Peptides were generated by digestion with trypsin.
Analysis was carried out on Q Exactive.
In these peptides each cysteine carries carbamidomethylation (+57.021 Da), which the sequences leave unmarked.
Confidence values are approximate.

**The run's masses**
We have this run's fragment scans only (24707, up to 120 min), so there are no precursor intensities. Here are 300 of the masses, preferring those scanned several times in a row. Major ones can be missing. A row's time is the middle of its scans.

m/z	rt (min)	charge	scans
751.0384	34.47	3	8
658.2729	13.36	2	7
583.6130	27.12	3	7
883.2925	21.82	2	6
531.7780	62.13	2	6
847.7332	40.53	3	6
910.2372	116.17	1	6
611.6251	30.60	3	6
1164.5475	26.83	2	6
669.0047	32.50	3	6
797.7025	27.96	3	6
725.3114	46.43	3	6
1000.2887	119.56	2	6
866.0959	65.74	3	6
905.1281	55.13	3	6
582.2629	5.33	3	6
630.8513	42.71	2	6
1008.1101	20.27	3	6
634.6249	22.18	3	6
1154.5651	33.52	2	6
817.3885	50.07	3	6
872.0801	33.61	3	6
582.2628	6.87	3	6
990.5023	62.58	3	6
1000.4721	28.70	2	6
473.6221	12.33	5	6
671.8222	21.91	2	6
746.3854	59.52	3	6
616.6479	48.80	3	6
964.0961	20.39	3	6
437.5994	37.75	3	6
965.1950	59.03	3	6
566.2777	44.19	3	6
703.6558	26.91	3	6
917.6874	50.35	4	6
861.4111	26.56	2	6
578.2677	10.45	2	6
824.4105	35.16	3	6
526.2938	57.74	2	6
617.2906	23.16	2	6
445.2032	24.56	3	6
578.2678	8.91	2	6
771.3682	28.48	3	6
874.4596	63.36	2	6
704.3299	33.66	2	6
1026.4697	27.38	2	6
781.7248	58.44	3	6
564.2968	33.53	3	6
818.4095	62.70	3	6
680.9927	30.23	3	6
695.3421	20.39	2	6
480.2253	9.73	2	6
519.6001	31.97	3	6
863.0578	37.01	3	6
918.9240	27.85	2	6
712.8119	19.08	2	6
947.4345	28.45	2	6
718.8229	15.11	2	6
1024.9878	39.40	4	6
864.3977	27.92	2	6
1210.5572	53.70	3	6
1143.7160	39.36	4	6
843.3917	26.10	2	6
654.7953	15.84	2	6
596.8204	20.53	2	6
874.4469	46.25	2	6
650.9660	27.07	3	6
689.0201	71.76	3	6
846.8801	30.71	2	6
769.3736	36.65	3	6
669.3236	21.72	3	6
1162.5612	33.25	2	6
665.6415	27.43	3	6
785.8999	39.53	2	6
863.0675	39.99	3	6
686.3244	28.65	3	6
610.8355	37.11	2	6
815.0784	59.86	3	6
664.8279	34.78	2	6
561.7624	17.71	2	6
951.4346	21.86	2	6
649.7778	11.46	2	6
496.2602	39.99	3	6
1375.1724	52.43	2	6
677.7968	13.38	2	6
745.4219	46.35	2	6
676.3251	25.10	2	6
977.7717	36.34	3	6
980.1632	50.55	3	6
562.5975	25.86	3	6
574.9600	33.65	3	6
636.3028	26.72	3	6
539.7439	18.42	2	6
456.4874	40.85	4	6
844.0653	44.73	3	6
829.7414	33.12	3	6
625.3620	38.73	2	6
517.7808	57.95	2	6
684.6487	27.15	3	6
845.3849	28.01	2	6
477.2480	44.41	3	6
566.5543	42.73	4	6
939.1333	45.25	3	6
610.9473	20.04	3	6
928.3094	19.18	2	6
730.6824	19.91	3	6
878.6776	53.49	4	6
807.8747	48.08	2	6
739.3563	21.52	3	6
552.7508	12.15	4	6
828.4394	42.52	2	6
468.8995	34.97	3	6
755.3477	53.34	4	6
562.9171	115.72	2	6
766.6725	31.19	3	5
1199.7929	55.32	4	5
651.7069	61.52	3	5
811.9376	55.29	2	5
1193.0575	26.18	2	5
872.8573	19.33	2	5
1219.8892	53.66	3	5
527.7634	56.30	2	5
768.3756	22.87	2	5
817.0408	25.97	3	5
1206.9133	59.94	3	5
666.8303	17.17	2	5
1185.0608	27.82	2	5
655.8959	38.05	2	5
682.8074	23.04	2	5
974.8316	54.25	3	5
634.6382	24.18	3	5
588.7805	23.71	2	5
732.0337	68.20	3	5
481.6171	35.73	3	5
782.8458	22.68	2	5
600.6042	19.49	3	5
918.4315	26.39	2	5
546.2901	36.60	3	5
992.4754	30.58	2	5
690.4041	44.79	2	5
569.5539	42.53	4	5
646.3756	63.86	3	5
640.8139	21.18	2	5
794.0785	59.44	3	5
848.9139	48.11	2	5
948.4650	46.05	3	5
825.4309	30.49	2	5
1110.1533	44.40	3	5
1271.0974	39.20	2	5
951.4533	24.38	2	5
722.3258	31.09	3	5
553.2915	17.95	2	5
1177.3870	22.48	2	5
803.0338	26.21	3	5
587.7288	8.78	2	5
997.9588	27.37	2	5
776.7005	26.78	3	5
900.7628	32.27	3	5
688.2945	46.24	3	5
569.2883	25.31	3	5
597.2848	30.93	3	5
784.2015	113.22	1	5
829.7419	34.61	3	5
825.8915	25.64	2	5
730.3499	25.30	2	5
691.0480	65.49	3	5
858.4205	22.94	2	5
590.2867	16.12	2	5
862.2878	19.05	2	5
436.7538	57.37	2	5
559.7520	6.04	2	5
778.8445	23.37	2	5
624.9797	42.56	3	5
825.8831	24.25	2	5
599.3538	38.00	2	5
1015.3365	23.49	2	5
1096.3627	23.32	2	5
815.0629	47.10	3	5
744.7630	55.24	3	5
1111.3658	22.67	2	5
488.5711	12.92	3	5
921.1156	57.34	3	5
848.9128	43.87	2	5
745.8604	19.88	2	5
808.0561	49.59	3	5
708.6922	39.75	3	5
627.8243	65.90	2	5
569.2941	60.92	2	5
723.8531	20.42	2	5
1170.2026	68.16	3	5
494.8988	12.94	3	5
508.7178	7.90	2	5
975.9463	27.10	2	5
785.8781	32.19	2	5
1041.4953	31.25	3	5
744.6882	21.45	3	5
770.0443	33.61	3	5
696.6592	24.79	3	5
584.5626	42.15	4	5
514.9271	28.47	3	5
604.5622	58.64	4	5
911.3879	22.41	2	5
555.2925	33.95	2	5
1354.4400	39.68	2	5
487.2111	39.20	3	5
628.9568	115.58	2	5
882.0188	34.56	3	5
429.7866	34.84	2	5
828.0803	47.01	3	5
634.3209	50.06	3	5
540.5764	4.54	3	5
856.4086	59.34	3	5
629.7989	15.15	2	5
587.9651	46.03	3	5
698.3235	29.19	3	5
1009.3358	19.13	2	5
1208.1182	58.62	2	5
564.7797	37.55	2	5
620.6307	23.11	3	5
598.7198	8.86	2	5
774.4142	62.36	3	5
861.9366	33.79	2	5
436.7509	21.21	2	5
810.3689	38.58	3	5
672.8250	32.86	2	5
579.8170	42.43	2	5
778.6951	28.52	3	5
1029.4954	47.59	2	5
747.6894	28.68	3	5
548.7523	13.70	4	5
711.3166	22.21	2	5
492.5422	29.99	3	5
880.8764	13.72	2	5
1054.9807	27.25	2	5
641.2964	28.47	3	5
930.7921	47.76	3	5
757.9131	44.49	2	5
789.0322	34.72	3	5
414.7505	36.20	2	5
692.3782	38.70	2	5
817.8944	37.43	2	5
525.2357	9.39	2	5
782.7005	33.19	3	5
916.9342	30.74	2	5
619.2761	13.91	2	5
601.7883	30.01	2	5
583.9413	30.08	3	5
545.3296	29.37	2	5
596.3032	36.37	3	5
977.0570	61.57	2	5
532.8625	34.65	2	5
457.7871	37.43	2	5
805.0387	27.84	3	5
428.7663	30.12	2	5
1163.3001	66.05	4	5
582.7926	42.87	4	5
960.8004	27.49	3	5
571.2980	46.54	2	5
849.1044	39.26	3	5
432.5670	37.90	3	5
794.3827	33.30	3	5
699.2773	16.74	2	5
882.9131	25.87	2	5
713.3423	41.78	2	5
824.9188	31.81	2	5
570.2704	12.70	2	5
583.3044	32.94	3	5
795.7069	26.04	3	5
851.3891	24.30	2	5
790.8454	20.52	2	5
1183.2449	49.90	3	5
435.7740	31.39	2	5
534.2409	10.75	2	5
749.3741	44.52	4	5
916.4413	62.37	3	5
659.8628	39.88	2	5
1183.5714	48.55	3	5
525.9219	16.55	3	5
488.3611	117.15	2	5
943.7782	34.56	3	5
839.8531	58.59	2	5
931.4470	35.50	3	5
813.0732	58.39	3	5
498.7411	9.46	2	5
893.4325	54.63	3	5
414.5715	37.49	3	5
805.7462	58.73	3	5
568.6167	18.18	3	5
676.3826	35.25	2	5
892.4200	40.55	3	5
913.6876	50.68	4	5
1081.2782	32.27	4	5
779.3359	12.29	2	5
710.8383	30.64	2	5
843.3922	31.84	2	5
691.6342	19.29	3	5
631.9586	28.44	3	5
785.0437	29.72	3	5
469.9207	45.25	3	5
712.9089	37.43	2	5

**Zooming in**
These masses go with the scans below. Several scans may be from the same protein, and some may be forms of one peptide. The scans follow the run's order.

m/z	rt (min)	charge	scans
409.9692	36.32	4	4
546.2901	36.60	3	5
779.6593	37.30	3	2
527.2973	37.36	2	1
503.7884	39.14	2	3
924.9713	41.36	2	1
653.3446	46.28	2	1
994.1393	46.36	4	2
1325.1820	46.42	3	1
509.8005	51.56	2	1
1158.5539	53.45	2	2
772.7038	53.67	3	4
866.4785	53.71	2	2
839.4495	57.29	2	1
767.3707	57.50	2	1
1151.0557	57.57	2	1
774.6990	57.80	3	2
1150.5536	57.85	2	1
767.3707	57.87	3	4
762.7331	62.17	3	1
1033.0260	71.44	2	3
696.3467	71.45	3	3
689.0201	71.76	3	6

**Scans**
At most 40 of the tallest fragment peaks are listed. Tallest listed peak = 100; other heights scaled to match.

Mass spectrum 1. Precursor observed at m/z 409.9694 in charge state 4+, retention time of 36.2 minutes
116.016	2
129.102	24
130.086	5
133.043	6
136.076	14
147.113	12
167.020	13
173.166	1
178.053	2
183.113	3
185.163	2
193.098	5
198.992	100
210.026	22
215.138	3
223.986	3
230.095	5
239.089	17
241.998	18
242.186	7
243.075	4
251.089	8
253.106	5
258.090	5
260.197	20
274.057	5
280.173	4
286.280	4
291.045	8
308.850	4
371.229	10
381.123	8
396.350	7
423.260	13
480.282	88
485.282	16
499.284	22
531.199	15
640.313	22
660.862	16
Candidate: LKEQKPCLCGYLK
Certainty: 99%
Ions assigned: 129.102 is y1-H2O+, 130.086 is y1-NH3+, 133.043 is imm. C(cam), 136.076 is imm. Y, 147.113 is y1+, 242.186 is b2+, 260.197 is y2+, 371.229 is b3+, 381.123 is internal CGY, 423.260 is y3+, 480.282 is y4+, 499.284 is b4+, 640.313 is y5+

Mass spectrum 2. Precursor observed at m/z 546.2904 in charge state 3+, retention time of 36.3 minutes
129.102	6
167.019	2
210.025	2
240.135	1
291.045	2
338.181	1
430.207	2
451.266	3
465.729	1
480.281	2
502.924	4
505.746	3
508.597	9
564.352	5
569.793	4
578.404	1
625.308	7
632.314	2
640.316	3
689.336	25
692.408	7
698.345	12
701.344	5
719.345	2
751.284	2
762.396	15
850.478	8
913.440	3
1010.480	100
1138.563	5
Candidate: LKEQKPCLCGYLK
Certainty: 99%
Ions assigned: 129.102 is y1-H2O+, 480.281 is y4+, 505.746 is y8++, 508.597 is y12+++, 569.793 is y9++, 625.308 is y10-NH3++, 640.316 is y5+, 689.336 is b11++, 698.345 is y11++, 762.396 is y12++, 913.440 is y7+, 1010.480 is y8+, 1138.563 is y9+
Looks chimeric with: YRPGSASASAQLLYR, charge 3, m/z 547.29; its peaks: 338.181 is y2+, 451.266 is y3+, 564.352 is y4+, 632.314 is b6+, 692.408 is y5+, 719.345 is b7+, 850.478 is y7+

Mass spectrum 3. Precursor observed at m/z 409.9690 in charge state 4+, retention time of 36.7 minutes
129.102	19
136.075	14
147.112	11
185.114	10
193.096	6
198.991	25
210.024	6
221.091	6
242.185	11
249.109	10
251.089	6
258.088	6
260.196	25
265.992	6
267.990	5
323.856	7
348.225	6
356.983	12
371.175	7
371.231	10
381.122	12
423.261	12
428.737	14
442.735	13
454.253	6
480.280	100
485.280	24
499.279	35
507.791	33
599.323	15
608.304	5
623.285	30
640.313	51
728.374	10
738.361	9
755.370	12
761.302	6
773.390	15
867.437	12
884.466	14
Same precursor as scan 1. The peaks in common include scan 1's b2+, b3+, y1+, y2+, y3+, y4+ and y5+.
Candidate: LKEQKPCLCGYLK
Certainty: 99%
Ions assigned: 129.102 is y1-H2O+, 136.075 is imm. Y, 147.112 is y1+, 193.096 is internal GY-CO, 221.091 is internal GY, 242.185 is b2+, 258.088 is internal PC, 260.196 is y2+, 371.175 is internal PCL, 371.231 is b3+, 381.122 is internal CGY, 423.261 is y3+, 442.735 is b7++, 480.280 is y4+, 623.285 is y5-NH3+, 640.313 is y5+, 867.437 is b7-NH3+, 884.466 is b7+

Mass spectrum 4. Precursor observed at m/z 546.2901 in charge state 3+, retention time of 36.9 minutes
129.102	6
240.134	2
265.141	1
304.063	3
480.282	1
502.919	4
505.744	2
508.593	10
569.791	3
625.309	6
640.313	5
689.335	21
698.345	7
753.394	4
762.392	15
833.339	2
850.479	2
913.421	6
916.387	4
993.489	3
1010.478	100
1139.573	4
Same precursor as scan 2. Recurring here: that scan's y5+, y7+, y8+, y8++, y9++, y11++, y12++ and y12+++.
Candidate: LKEQKPCLCGYLK
Certainty: 99%
Ions assigned: 129.102 is y1-H2O+, 480.282 is y4+, 505.744 is y8++, 508.593 is y12+++, 569.791 is y9++, 625.309 is y10-NH3++, 640.313 is y5+, 689.335 is b11++, 698.345 is y11++, 753.394 is y6+, 762.392 is y12++, 913.421 is y7+, 1010.478 is y8+, 1139.573 is b9-H2O+

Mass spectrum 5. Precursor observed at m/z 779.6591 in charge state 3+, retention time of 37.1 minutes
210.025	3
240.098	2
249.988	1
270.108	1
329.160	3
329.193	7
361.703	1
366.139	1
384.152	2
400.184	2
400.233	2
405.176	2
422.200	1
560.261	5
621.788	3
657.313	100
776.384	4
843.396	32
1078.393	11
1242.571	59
Candidate: EQGSPGDYCTPSSQWPCAPGR
Certainty: 90%
Ions assigned: 240.098 is b2-H2O+, 270.108 is internal PGD, 329.160 is y6++, 329.193 is y3+, 384.152 is b4-H2O+, 400.184 is internal PSSQ, 400.233 is y4+, 422.200 is y7++, 560.261 is y5+, 621.788 is y11++, 657.313 is y6+, 843.396 is y7+, 1242.571 is y11+

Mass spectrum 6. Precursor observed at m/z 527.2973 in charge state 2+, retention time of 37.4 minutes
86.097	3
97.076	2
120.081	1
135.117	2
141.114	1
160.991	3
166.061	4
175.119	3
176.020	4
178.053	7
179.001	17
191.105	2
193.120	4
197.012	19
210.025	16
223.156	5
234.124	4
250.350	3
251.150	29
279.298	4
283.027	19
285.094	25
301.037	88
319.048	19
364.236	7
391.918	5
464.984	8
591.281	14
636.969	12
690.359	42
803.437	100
Candidate: LHLVVMADR
Certainty: 70%
Ions assigned: 86.097 is imm. L/I, 175.119 is y1+, 223.156 is a2+, 251.150 is b2+, 364.236 is b3+, 591.281 is y5+, 690.359 is y6+, 803.437 is y7+

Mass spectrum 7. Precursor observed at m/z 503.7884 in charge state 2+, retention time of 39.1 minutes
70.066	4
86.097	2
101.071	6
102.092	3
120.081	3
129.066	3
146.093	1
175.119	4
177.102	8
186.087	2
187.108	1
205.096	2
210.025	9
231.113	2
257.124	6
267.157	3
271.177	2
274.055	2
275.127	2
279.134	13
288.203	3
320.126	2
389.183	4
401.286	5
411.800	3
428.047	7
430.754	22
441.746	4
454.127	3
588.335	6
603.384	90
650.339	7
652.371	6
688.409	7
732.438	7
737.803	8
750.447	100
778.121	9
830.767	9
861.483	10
Candidate: AGQFTTLIR
Certainty: 99%
Ions assigned: 86.097 is imm. L/I, 101.071 is a2+, 120.081 is imm. F, 129.066 is b2+, 175.119 is y1+, 186.087 is internal GQ, 257.124 is b3+, 271.177 is y2-NH3+, 288.203 is y2+, 401.286 is y3+, 430.754 is y7-H2O++, 603.384 is y5+, 732.438 is y6-H2O+, 750.447 is y6+, 861.483 is y7-NH3+

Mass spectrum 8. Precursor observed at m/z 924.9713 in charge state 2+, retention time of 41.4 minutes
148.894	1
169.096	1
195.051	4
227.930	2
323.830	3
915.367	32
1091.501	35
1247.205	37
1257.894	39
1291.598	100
Candidate: APIYITVGDGGNSEGLASK
Certainty: 60%
Ions assigned: 169.096 is b2+, 1091.501 is y12+, 1291.598 is y14+

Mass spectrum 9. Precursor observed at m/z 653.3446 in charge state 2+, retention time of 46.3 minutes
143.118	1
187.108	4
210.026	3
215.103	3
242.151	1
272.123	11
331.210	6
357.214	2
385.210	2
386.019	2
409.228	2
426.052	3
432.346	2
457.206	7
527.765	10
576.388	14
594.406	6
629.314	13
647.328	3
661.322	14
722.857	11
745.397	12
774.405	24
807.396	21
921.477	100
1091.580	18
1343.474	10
Candidate: DVGIFITNDGVR
Certainty: 99%
Ions assigned: 187.108 is a2+, 215.103 is b2+, 272.123 is b3+, 331.210 is y3+, 357.214 is a4+, 385.210 is b4+, 661.322 is y6+, 774.405 is y7+, 921.477 is y8+, 1091.580 is y10+

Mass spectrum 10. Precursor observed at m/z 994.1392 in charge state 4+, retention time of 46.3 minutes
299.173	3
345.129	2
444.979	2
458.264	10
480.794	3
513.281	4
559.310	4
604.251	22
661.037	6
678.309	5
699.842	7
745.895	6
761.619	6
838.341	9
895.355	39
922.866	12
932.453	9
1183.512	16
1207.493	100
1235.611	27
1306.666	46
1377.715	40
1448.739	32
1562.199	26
Candidate: GGALCGGNLCCSQFGWCGSTPEYCSPSQGCQSQCR
Certainty: 60%
Ions assigned: 299.173 is b4+, 604.251 is y10++, 678.309 is y5+, 838.341 is y6+, 895.355 is y7+, 1207.493 is y10+

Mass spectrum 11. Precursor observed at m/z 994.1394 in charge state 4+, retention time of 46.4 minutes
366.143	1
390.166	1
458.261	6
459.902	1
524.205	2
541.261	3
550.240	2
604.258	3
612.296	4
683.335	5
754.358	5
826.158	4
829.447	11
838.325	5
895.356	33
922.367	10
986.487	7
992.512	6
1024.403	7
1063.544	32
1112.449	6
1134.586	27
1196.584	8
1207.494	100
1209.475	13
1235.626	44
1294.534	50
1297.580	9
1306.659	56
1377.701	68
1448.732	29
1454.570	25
Candidate: GGALCGGNLCCSQFGWCGSTPEYCSPSQGCQSQCR
Certainty: 60%
Ions assigned: 390.166 is internal PEY, 550.240 is y4+, 604.258 is y10++, 838.325 is y6+, 895.356 is y7+, 922.367 is y15++, 1207.494 is y10+, 1209.475 is y20-NH3++, 1294.534 is y11+, 1454.570 is y12+

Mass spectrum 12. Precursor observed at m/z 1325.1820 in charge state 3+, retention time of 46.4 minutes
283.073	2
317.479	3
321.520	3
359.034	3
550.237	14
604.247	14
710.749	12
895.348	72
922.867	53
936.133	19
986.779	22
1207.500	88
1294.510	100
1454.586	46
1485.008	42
Candidate: GGALCGGNLCCSQFGWCGSTPEYCSPSQGCQSQCR
Certainty: 60%
Ions assigned: 550.237 is y4+, 604.247 is y10++, 895.348 is y7+, 1207.500 is y10+, 1294.510 is y11+

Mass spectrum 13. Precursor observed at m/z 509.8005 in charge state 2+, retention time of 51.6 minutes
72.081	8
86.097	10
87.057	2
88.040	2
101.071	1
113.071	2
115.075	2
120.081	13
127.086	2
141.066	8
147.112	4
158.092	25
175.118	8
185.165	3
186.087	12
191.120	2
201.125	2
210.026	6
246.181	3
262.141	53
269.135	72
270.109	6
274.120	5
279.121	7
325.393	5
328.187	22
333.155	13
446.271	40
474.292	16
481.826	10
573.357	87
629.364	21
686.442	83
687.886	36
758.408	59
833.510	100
Candidate: NAFLVDLVK
Certainty: 99%
Ions assigned: 72.081 is imm. V, 86.097 is imm. L/I, 87.057 is a1+, 88.040 is imm. D, 120.081 is imm. F, 147.112 is y1+, 158.092 is a2+, 186.087 is b2+, 246.181 is y2+, 328.187 is internal LVD, 333.155 is b3+, 474.292 is y4+, 573.357 is y5+, 686.442 is y6+, 833.510 is y7+

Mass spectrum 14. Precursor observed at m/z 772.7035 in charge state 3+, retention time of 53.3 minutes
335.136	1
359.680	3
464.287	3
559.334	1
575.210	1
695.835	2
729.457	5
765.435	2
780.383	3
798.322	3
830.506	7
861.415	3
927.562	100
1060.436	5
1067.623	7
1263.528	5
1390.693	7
Candidate: SGWDEYGINYGM[+15.9949]PTSQLIIR
Certainty: 60%
Ions assigned: 335.136 is internal NYG, 464.287 is y8++, 575.210 is b5+, 729.457 is y6+, 830.506 is y7+, 927.562 is y8+, 1067.623 is y10-CH4SO+, 1390.693 is y12-H2O+

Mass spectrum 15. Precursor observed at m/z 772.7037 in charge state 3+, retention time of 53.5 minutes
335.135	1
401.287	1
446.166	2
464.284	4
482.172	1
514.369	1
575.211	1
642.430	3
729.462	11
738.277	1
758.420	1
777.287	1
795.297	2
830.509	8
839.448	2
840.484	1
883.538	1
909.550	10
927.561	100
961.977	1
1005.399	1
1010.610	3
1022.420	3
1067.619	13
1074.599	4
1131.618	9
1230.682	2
Candidate: SGWDEYGINYGM[+15.9949]PTSQLIIR
Certainty: 99%
Ions assigned: 335.135 is internal NYG, 401.287 is y3+, 446.166 is b4+, 464.284 is y8++, 482.172 is internal NYGM[+15.9949], 514.369 is y4+, 575.211 is b5+, 642.430 is y5+, 729.462 is y6+, 738.277 is b6+, 777.287 is b7-H2O+, 795.297 is b7+, 830.509 is y7+, 909.550 is y8-H2O+, 927.561 is y8+, 1005.399 is b9-NH3+, 1022.420 is b9+, 1067.619 is y10-CH4SO+, 1074.599 is y9+, 1131.618 is y10+, 1230.682 is y11-CH4SO+

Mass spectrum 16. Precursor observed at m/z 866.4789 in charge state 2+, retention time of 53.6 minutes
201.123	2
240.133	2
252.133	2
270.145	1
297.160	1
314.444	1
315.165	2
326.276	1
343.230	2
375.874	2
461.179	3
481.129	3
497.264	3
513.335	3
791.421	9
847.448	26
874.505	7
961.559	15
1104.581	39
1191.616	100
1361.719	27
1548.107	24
Candidate: LSGLGLSGSLGSQLDSLK
Certainty: 90%
Ions assigned: 201.123 is b2+, 240.133 is b3-H2O+, 315.165 is internal SGLG, 847.448 is y8+, 1104.581 is y11+, 1191.616 is y12+, 1361.719 is y14+

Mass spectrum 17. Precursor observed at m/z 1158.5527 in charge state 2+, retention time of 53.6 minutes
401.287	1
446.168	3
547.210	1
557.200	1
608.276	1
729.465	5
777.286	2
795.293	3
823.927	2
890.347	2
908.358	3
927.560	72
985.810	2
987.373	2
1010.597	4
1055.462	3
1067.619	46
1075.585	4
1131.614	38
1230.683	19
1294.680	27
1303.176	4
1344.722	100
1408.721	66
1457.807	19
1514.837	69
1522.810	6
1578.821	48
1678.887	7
Same neutral mass as scan 15, in a different charge state and at about the same time. The peaks in common include scan 15's b4+, b7+, y3+, y6+, y8+ and y10+.
Candidate: SGWDEYGINYGM[+15.9949]PTSQLIIR
Certainty: 90%
Ions assigned: 401.287 is y3+, 446.168 is b4+, 557.200 is b5-H2O+, 729.465 is y6+, 777.286 is b7-H2O+, 795.293 is b7+, 927.560 is y8+, 1010.597 is y9-CH4SO+, 1067.619 is y10-CH4SO+, 1131.614 is y10+, 1230.683 is y11-CH4SO+, 1294.680 is y11+, 1344.722 is y12-CH4SO+, 1408.721 is y12+, 1457.807 is y13-CH4SO+, 1514.837 is y14-CH4SO+, 1578.821 is y14+

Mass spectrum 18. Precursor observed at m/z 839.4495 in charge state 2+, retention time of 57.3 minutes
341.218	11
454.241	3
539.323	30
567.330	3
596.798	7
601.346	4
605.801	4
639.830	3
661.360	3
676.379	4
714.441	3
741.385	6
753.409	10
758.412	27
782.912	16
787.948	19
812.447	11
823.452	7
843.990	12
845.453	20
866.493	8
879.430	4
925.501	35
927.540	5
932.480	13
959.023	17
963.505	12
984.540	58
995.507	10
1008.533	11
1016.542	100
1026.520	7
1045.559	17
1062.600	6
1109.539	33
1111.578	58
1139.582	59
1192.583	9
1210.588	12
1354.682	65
Candidate: IPIGWWIASDPTPPK
Certainty: 90%
Ions assigned: 341.218 is y3+, 539.323 is y5+, 567.330 is b5+, 741.385 is y7+, 753.409 is b6+, 782.912 is y14++, 866.493 is b7+, 925.501 is y9+, 1111.578 is y10+, 1139.582 is b10+, 1354.682 is y12+

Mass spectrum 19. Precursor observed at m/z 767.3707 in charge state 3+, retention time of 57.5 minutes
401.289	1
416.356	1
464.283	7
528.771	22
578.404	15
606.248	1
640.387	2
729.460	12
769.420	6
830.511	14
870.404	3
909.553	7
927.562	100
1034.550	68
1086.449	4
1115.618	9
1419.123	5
Against scan 15, the neutral mass is about 16.00 Da lighter. Shared peaks include scan 15's y3+, y6+, y7+, y8+ and y8++. Shifted by that mass: that scan's y10+ to 1115.618.
Candidate: SGWDEYGINYGMPTSQLIIR
Certainty: 90%
Ions assigned: 401.289 is y3+, 464.283 is y8++, 729.460 is y6+, 830.511 is y7+, 909.553 is y8-H2O+, 927.562 is y8+, 1115.618 is y10+

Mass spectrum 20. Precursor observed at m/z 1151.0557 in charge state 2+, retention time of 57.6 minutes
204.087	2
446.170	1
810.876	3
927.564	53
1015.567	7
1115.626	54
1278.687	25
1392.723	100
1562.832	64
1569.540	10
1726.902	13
Candidate: SGWDEYGINYGMPTSQLIIR via the M+1 peak
Certainty: 90%
Ions assigned: 446.170 is b4+, 927.564 is y8+, 1115.626 is y10+, 1278.687 is y11+, 1392.723 is y12+, 1562.832 is y14+

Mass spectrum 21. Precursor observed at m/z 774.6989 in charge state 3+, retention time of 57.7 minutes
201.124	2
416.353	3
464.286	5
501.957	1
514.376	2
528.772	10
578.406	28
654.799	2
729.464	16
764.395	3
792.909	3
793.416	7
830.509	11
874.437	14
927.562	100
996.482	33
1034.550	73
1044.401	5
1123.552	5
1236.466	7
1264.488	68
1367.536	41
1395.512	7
Candidate: no reliable match

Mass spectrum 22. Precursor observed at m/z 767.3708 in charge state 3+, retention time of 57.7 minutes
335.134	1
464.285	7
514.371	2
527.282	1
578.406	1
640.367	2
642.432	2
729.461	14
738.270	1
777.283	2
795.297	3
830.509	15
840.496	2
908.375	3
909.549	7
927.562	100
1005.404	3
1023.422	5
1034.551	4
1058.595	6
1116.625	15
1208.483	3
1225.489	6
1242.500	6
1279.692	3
The same precursor as scan 19 and at about the same time. Recurring here: scan 19's y6+, y7+, y8+ and y8++.
Candidate: SGWDEYGINYGMPTSQLIIR
Certainty: 90%
Ions assigned: 335.134 is internal NYG, 464.285 is y8++, 514.371 is y4+, 527.282 is internal PTSQL, 640.367 is internal PTSQLI, 642.432 is y5+, 729.461 is y6+, 738.270 is b6+, 777.283 is b7-H2O+, 795.297 is b7+, 830.509 is y7+, 908.375 is b8+, 909.549 is y8-H2O+, 927.562 is y8+, 1005.404 is b9-NH3+, 1058.595 is y9+, 1225.489 is b11-NH3+, 1242.500 is b11+

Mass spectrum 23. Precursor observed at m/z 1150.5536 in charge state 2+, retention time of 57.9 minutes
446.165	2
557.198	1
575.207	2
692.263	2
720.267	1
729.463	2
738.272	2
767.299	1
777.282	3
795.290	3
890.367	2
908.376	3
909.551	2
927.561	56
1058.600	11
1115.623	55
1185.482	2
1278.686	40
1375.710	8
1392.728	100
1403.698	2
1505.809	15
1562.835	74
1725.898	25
Same neutral mass as scan 22, in a different charge state and at about the same time. The peaks in common include that scan's b6+, b7+, b8+, y6+, y8+ and y9+.
Candidate: SGWDEYGINYGMPTSQLIIR
Certainty: 99%
Ions assigned: 446.165 is b4+, 557.198 is b5-H2O+, 575.207 is b5+, 720.267 is b6-H2O+, 729.463 is y6+, 738.272 is b6+, 767.299 is a7+, 777.282 is b7-H2O+, 795.290 is b7+, 890.367 is b8-H2O+, 908.376 is b8+, 909.551 is y8-H2O+, 927.561 is y8+, 1058.600 is y9+, 1115.623 is y10+, 1185.482 is b10+, 1278.686 is y11+, 1375.710 is y12-NH3+, 1392.728 is y12+, 1505.809 is y13+, 1562.835 is y14+, 1725.898 is y15+

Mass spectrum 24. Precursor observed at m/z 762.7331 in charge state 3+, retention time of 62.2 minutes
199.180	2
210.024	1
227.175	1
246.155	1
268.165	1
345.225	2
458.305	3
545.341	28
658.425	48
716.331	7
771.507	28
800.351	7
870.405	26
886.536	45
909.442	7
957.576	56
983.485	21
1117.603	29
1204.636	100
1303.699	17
Candidate: IIEAECPGIVSCADIISLVAR
Certainty: 99%
Ions assigned: 199.180 is a2+, 227.175 is b2+, 246.155 is y2+, 268.165 is internal PGI, 345.225 is y3+, 458.305 is y4+, 545.341 is y5+, 658.425 is y6+, 716.331 is b6+, 771.507 is y7+, 870.405 is b8+, 886.536 is y8+, 957.576 is y9+, 983.485 is b9+, 1117.603 is y10+, 1204.636 is y11+, 1303.699 is y12+

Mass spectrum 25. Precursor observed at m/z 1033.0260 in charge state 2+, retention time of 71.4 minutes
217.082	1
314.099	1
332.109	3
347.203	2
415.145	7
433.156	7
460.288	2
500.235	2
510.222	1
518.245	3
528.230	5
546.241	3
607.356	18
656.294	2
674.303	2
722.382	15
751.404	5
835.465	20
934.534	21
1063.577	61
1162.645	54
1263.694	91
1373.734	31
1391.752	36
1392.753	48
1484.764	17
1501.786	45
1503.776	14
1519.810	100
Candidate: TDDTIQQTVEVIDFLTAR
Certainty: 99%
Ions assigned: 217.082 is b2+, 314.099 is b3-H2O+, 332.109 is b3+, 347.203 is y3+, 415.145 is b4-H2O+, 433.156 is b4+, 460.288 is y4+, 518.245 is a5+, 528.230 is b5-H2O+, 546.241 is b5+, 607.356 is y5+, 656.294 is b6-H2O+, 674.303 is b6+, 722.382 is y6+, 751.404 is y13-H2O++, 835.465 is y7+, 934.534 is y8+, 1063.577 is y9+, 1162.645 is y10+, 1263.694 is y11+, 1373.734 is y12-H2O+, 1391.752 is y12+, 1392.753 is y12+ isotope, 1519.810 is y13+

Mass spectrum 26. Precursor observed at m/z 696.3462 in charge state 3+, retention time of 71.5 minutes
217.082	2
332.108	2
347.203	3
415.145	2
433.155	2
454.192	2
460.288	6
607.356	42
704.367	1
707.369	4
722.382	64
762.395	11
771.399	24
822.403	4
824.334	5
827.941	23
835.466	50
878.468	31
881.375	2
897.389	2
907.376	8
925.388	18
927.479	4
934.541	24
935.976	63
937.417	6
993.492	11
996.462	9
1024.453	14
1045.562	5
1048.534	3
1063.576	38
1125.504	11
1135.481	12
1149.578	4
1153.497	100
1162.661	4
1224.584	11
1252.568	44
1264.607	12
Candidate: unknown

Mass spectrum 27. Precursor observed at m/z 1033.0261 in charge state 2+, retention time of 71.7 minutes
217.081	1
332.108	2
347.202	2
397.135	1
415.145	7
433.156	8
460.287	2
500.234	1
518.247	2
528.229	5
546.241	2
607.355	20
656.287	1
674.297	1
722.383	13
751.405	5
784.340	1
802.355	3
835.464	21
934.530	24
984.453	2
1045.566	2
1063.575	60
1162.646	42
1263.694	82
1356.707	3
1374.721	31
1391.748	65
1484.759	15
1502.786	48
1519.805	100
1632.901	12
Same precursor as scan 25 and at about the same time. Shared peaks include scan 25's y6+, y7+, y8+, y9+, y10+, y11+, y12+ and y13+.
Candidate: TDDTIQQTVEVIDFLTAR
Certainty: 99%
Ions assigned: 217.081 is b2+, 332.108 is b3+, 347.202 is y3+, 415.145 is b4-H2O+, 433.156 is b4+, 460.287 is y4+, 518.247 is a5+, 528.229 is b5-H2O+, 546.241 is b5+, 607.355 is y5+, 656.287 is b6-H2O+, 674.297 is b6+, 722.383 is y6+, 751.405 is y13-H2O++, 784.340 is b7-H2O+, 802.355 is b7+, 835.464 is y7+, 934.530 is y8+, 984.453 is b9-H2O+, 1045.566 is y9-H2O+, 1063.575 is y9+, 1162.646 is y10+, 1263.694 is y11+, 1374.721 is y12-NH3+, 1391.748 is y12+, 1502.786 is y13-NH3+, 1519.805 is y13+, 1632.901 is y14+

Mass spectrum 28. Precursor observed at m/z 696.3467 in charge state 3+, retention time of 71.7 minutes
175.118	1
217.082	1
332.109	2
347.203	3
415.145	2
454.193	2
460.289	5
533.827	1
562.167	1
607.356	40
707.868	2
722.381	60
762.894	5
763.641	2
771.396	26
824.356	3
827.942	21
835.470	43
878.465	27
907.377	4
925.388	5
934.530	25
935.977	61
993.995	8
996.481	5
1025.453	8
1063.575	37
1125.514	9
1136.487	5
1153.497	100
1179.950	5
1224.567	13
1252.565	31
Candidate: unknown

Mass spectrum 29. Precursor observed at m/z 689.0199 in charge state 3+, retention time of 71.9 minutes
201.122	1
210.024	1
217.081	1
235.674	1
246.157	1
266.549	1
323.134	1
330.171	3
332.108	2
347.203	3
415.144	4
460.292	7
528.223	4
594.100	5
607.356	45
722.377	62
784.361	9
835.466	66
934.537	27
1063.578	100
Same neutral mass as scan 27, at another charge and at about the same time. Shared peaks include scan 27's b3+, y3+, y4+, y5+, y6+, y7+, y8+ and y9+.
Candidate: TDDTIQQTVEVIDFLTAR
Certainty: 99%
Ions assigned: 201.122 is internal TV, 217.081 is b2+, 246.157 is y2+, 332.108 is b3+, 347.203 is y3+, 415.144 is b4-H2O+, 460.292 is y4+, 528.223 is b5-H2O+, 607.356 is y5+, 722.377 is y6+, 835.466 is y7+, 934.537 is y8+, 1063.578 is y9+

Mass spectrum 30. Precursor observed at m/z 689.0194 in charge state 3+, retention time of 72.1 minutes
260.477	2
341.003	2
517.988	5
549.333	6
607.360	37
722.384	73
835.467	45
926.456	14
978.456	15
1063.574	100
Same neutral mass as scan 25, in a different charge state. Recurring here: that scan's y5+, y6+, y7+ and y9+.
Candidate: TDDTIQQTVEVIDFLTAR
Certainty: 60%
Ions assigned: 607.360 is y5+, 722.384 is y6+, 835.467 is y7+, 1063.574 is y9+

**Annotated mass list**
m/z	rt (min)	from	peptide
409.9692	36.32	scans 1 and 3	LKEQKPCLCGYLK
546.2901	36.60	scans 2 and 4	LKEQKPCLCGYLK
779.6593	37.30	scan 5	EQGSPGDYCTPSSQWPCAPGR
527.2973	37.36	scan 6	LHLVVMADR (uncertain)
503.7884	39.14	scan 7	AGQFTTLIR
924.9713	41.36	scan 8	APIYITVGDGGNSEGLASK (uncertain)
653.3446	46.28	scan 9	DVGIFITNDGVR
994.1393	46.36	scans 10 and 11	GGALCGGNLCCSQFGWCGSTPEYCSPSQGCQSQCR (uncertain)
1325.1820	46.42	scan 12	GGALCGGNLCCSQFGWCGSTPEYCSPSQGCQSQCR (uncertain)
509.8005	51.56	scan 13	NAFLVDLVK
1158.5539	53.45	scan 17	SGWDEYGINYGM[+15.9949]PTSQLIIR
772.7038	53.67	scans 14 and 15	SGWDEYGINYGM[+15.9949]PTSQLIIR
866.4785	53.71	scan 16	LSGLGLSGSLGSQLDSLK
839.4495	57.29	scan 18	IPIGWWIASDPTPPK
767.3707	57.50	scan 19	SGWDEYGINYGMPTSQLIIR
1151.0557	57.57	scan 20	SGWDEYGINYGMPTSQLIIR via the M+1 peak
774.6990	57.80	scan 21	unassigned
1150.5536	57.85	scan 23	SGWDEYGINYGMPTSQLIIR
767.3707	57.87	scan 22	SGWDEYGINYGMPTSQLIIR
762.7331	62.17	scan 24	IIEAECPGIVSCADIISLVAR
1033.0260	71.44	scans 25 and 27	TDDTIQQTVEVIDFLTAR
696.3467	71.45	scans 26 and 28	unassigned
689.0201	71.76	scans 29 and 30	TDDTIQQTVEVIDFLTAR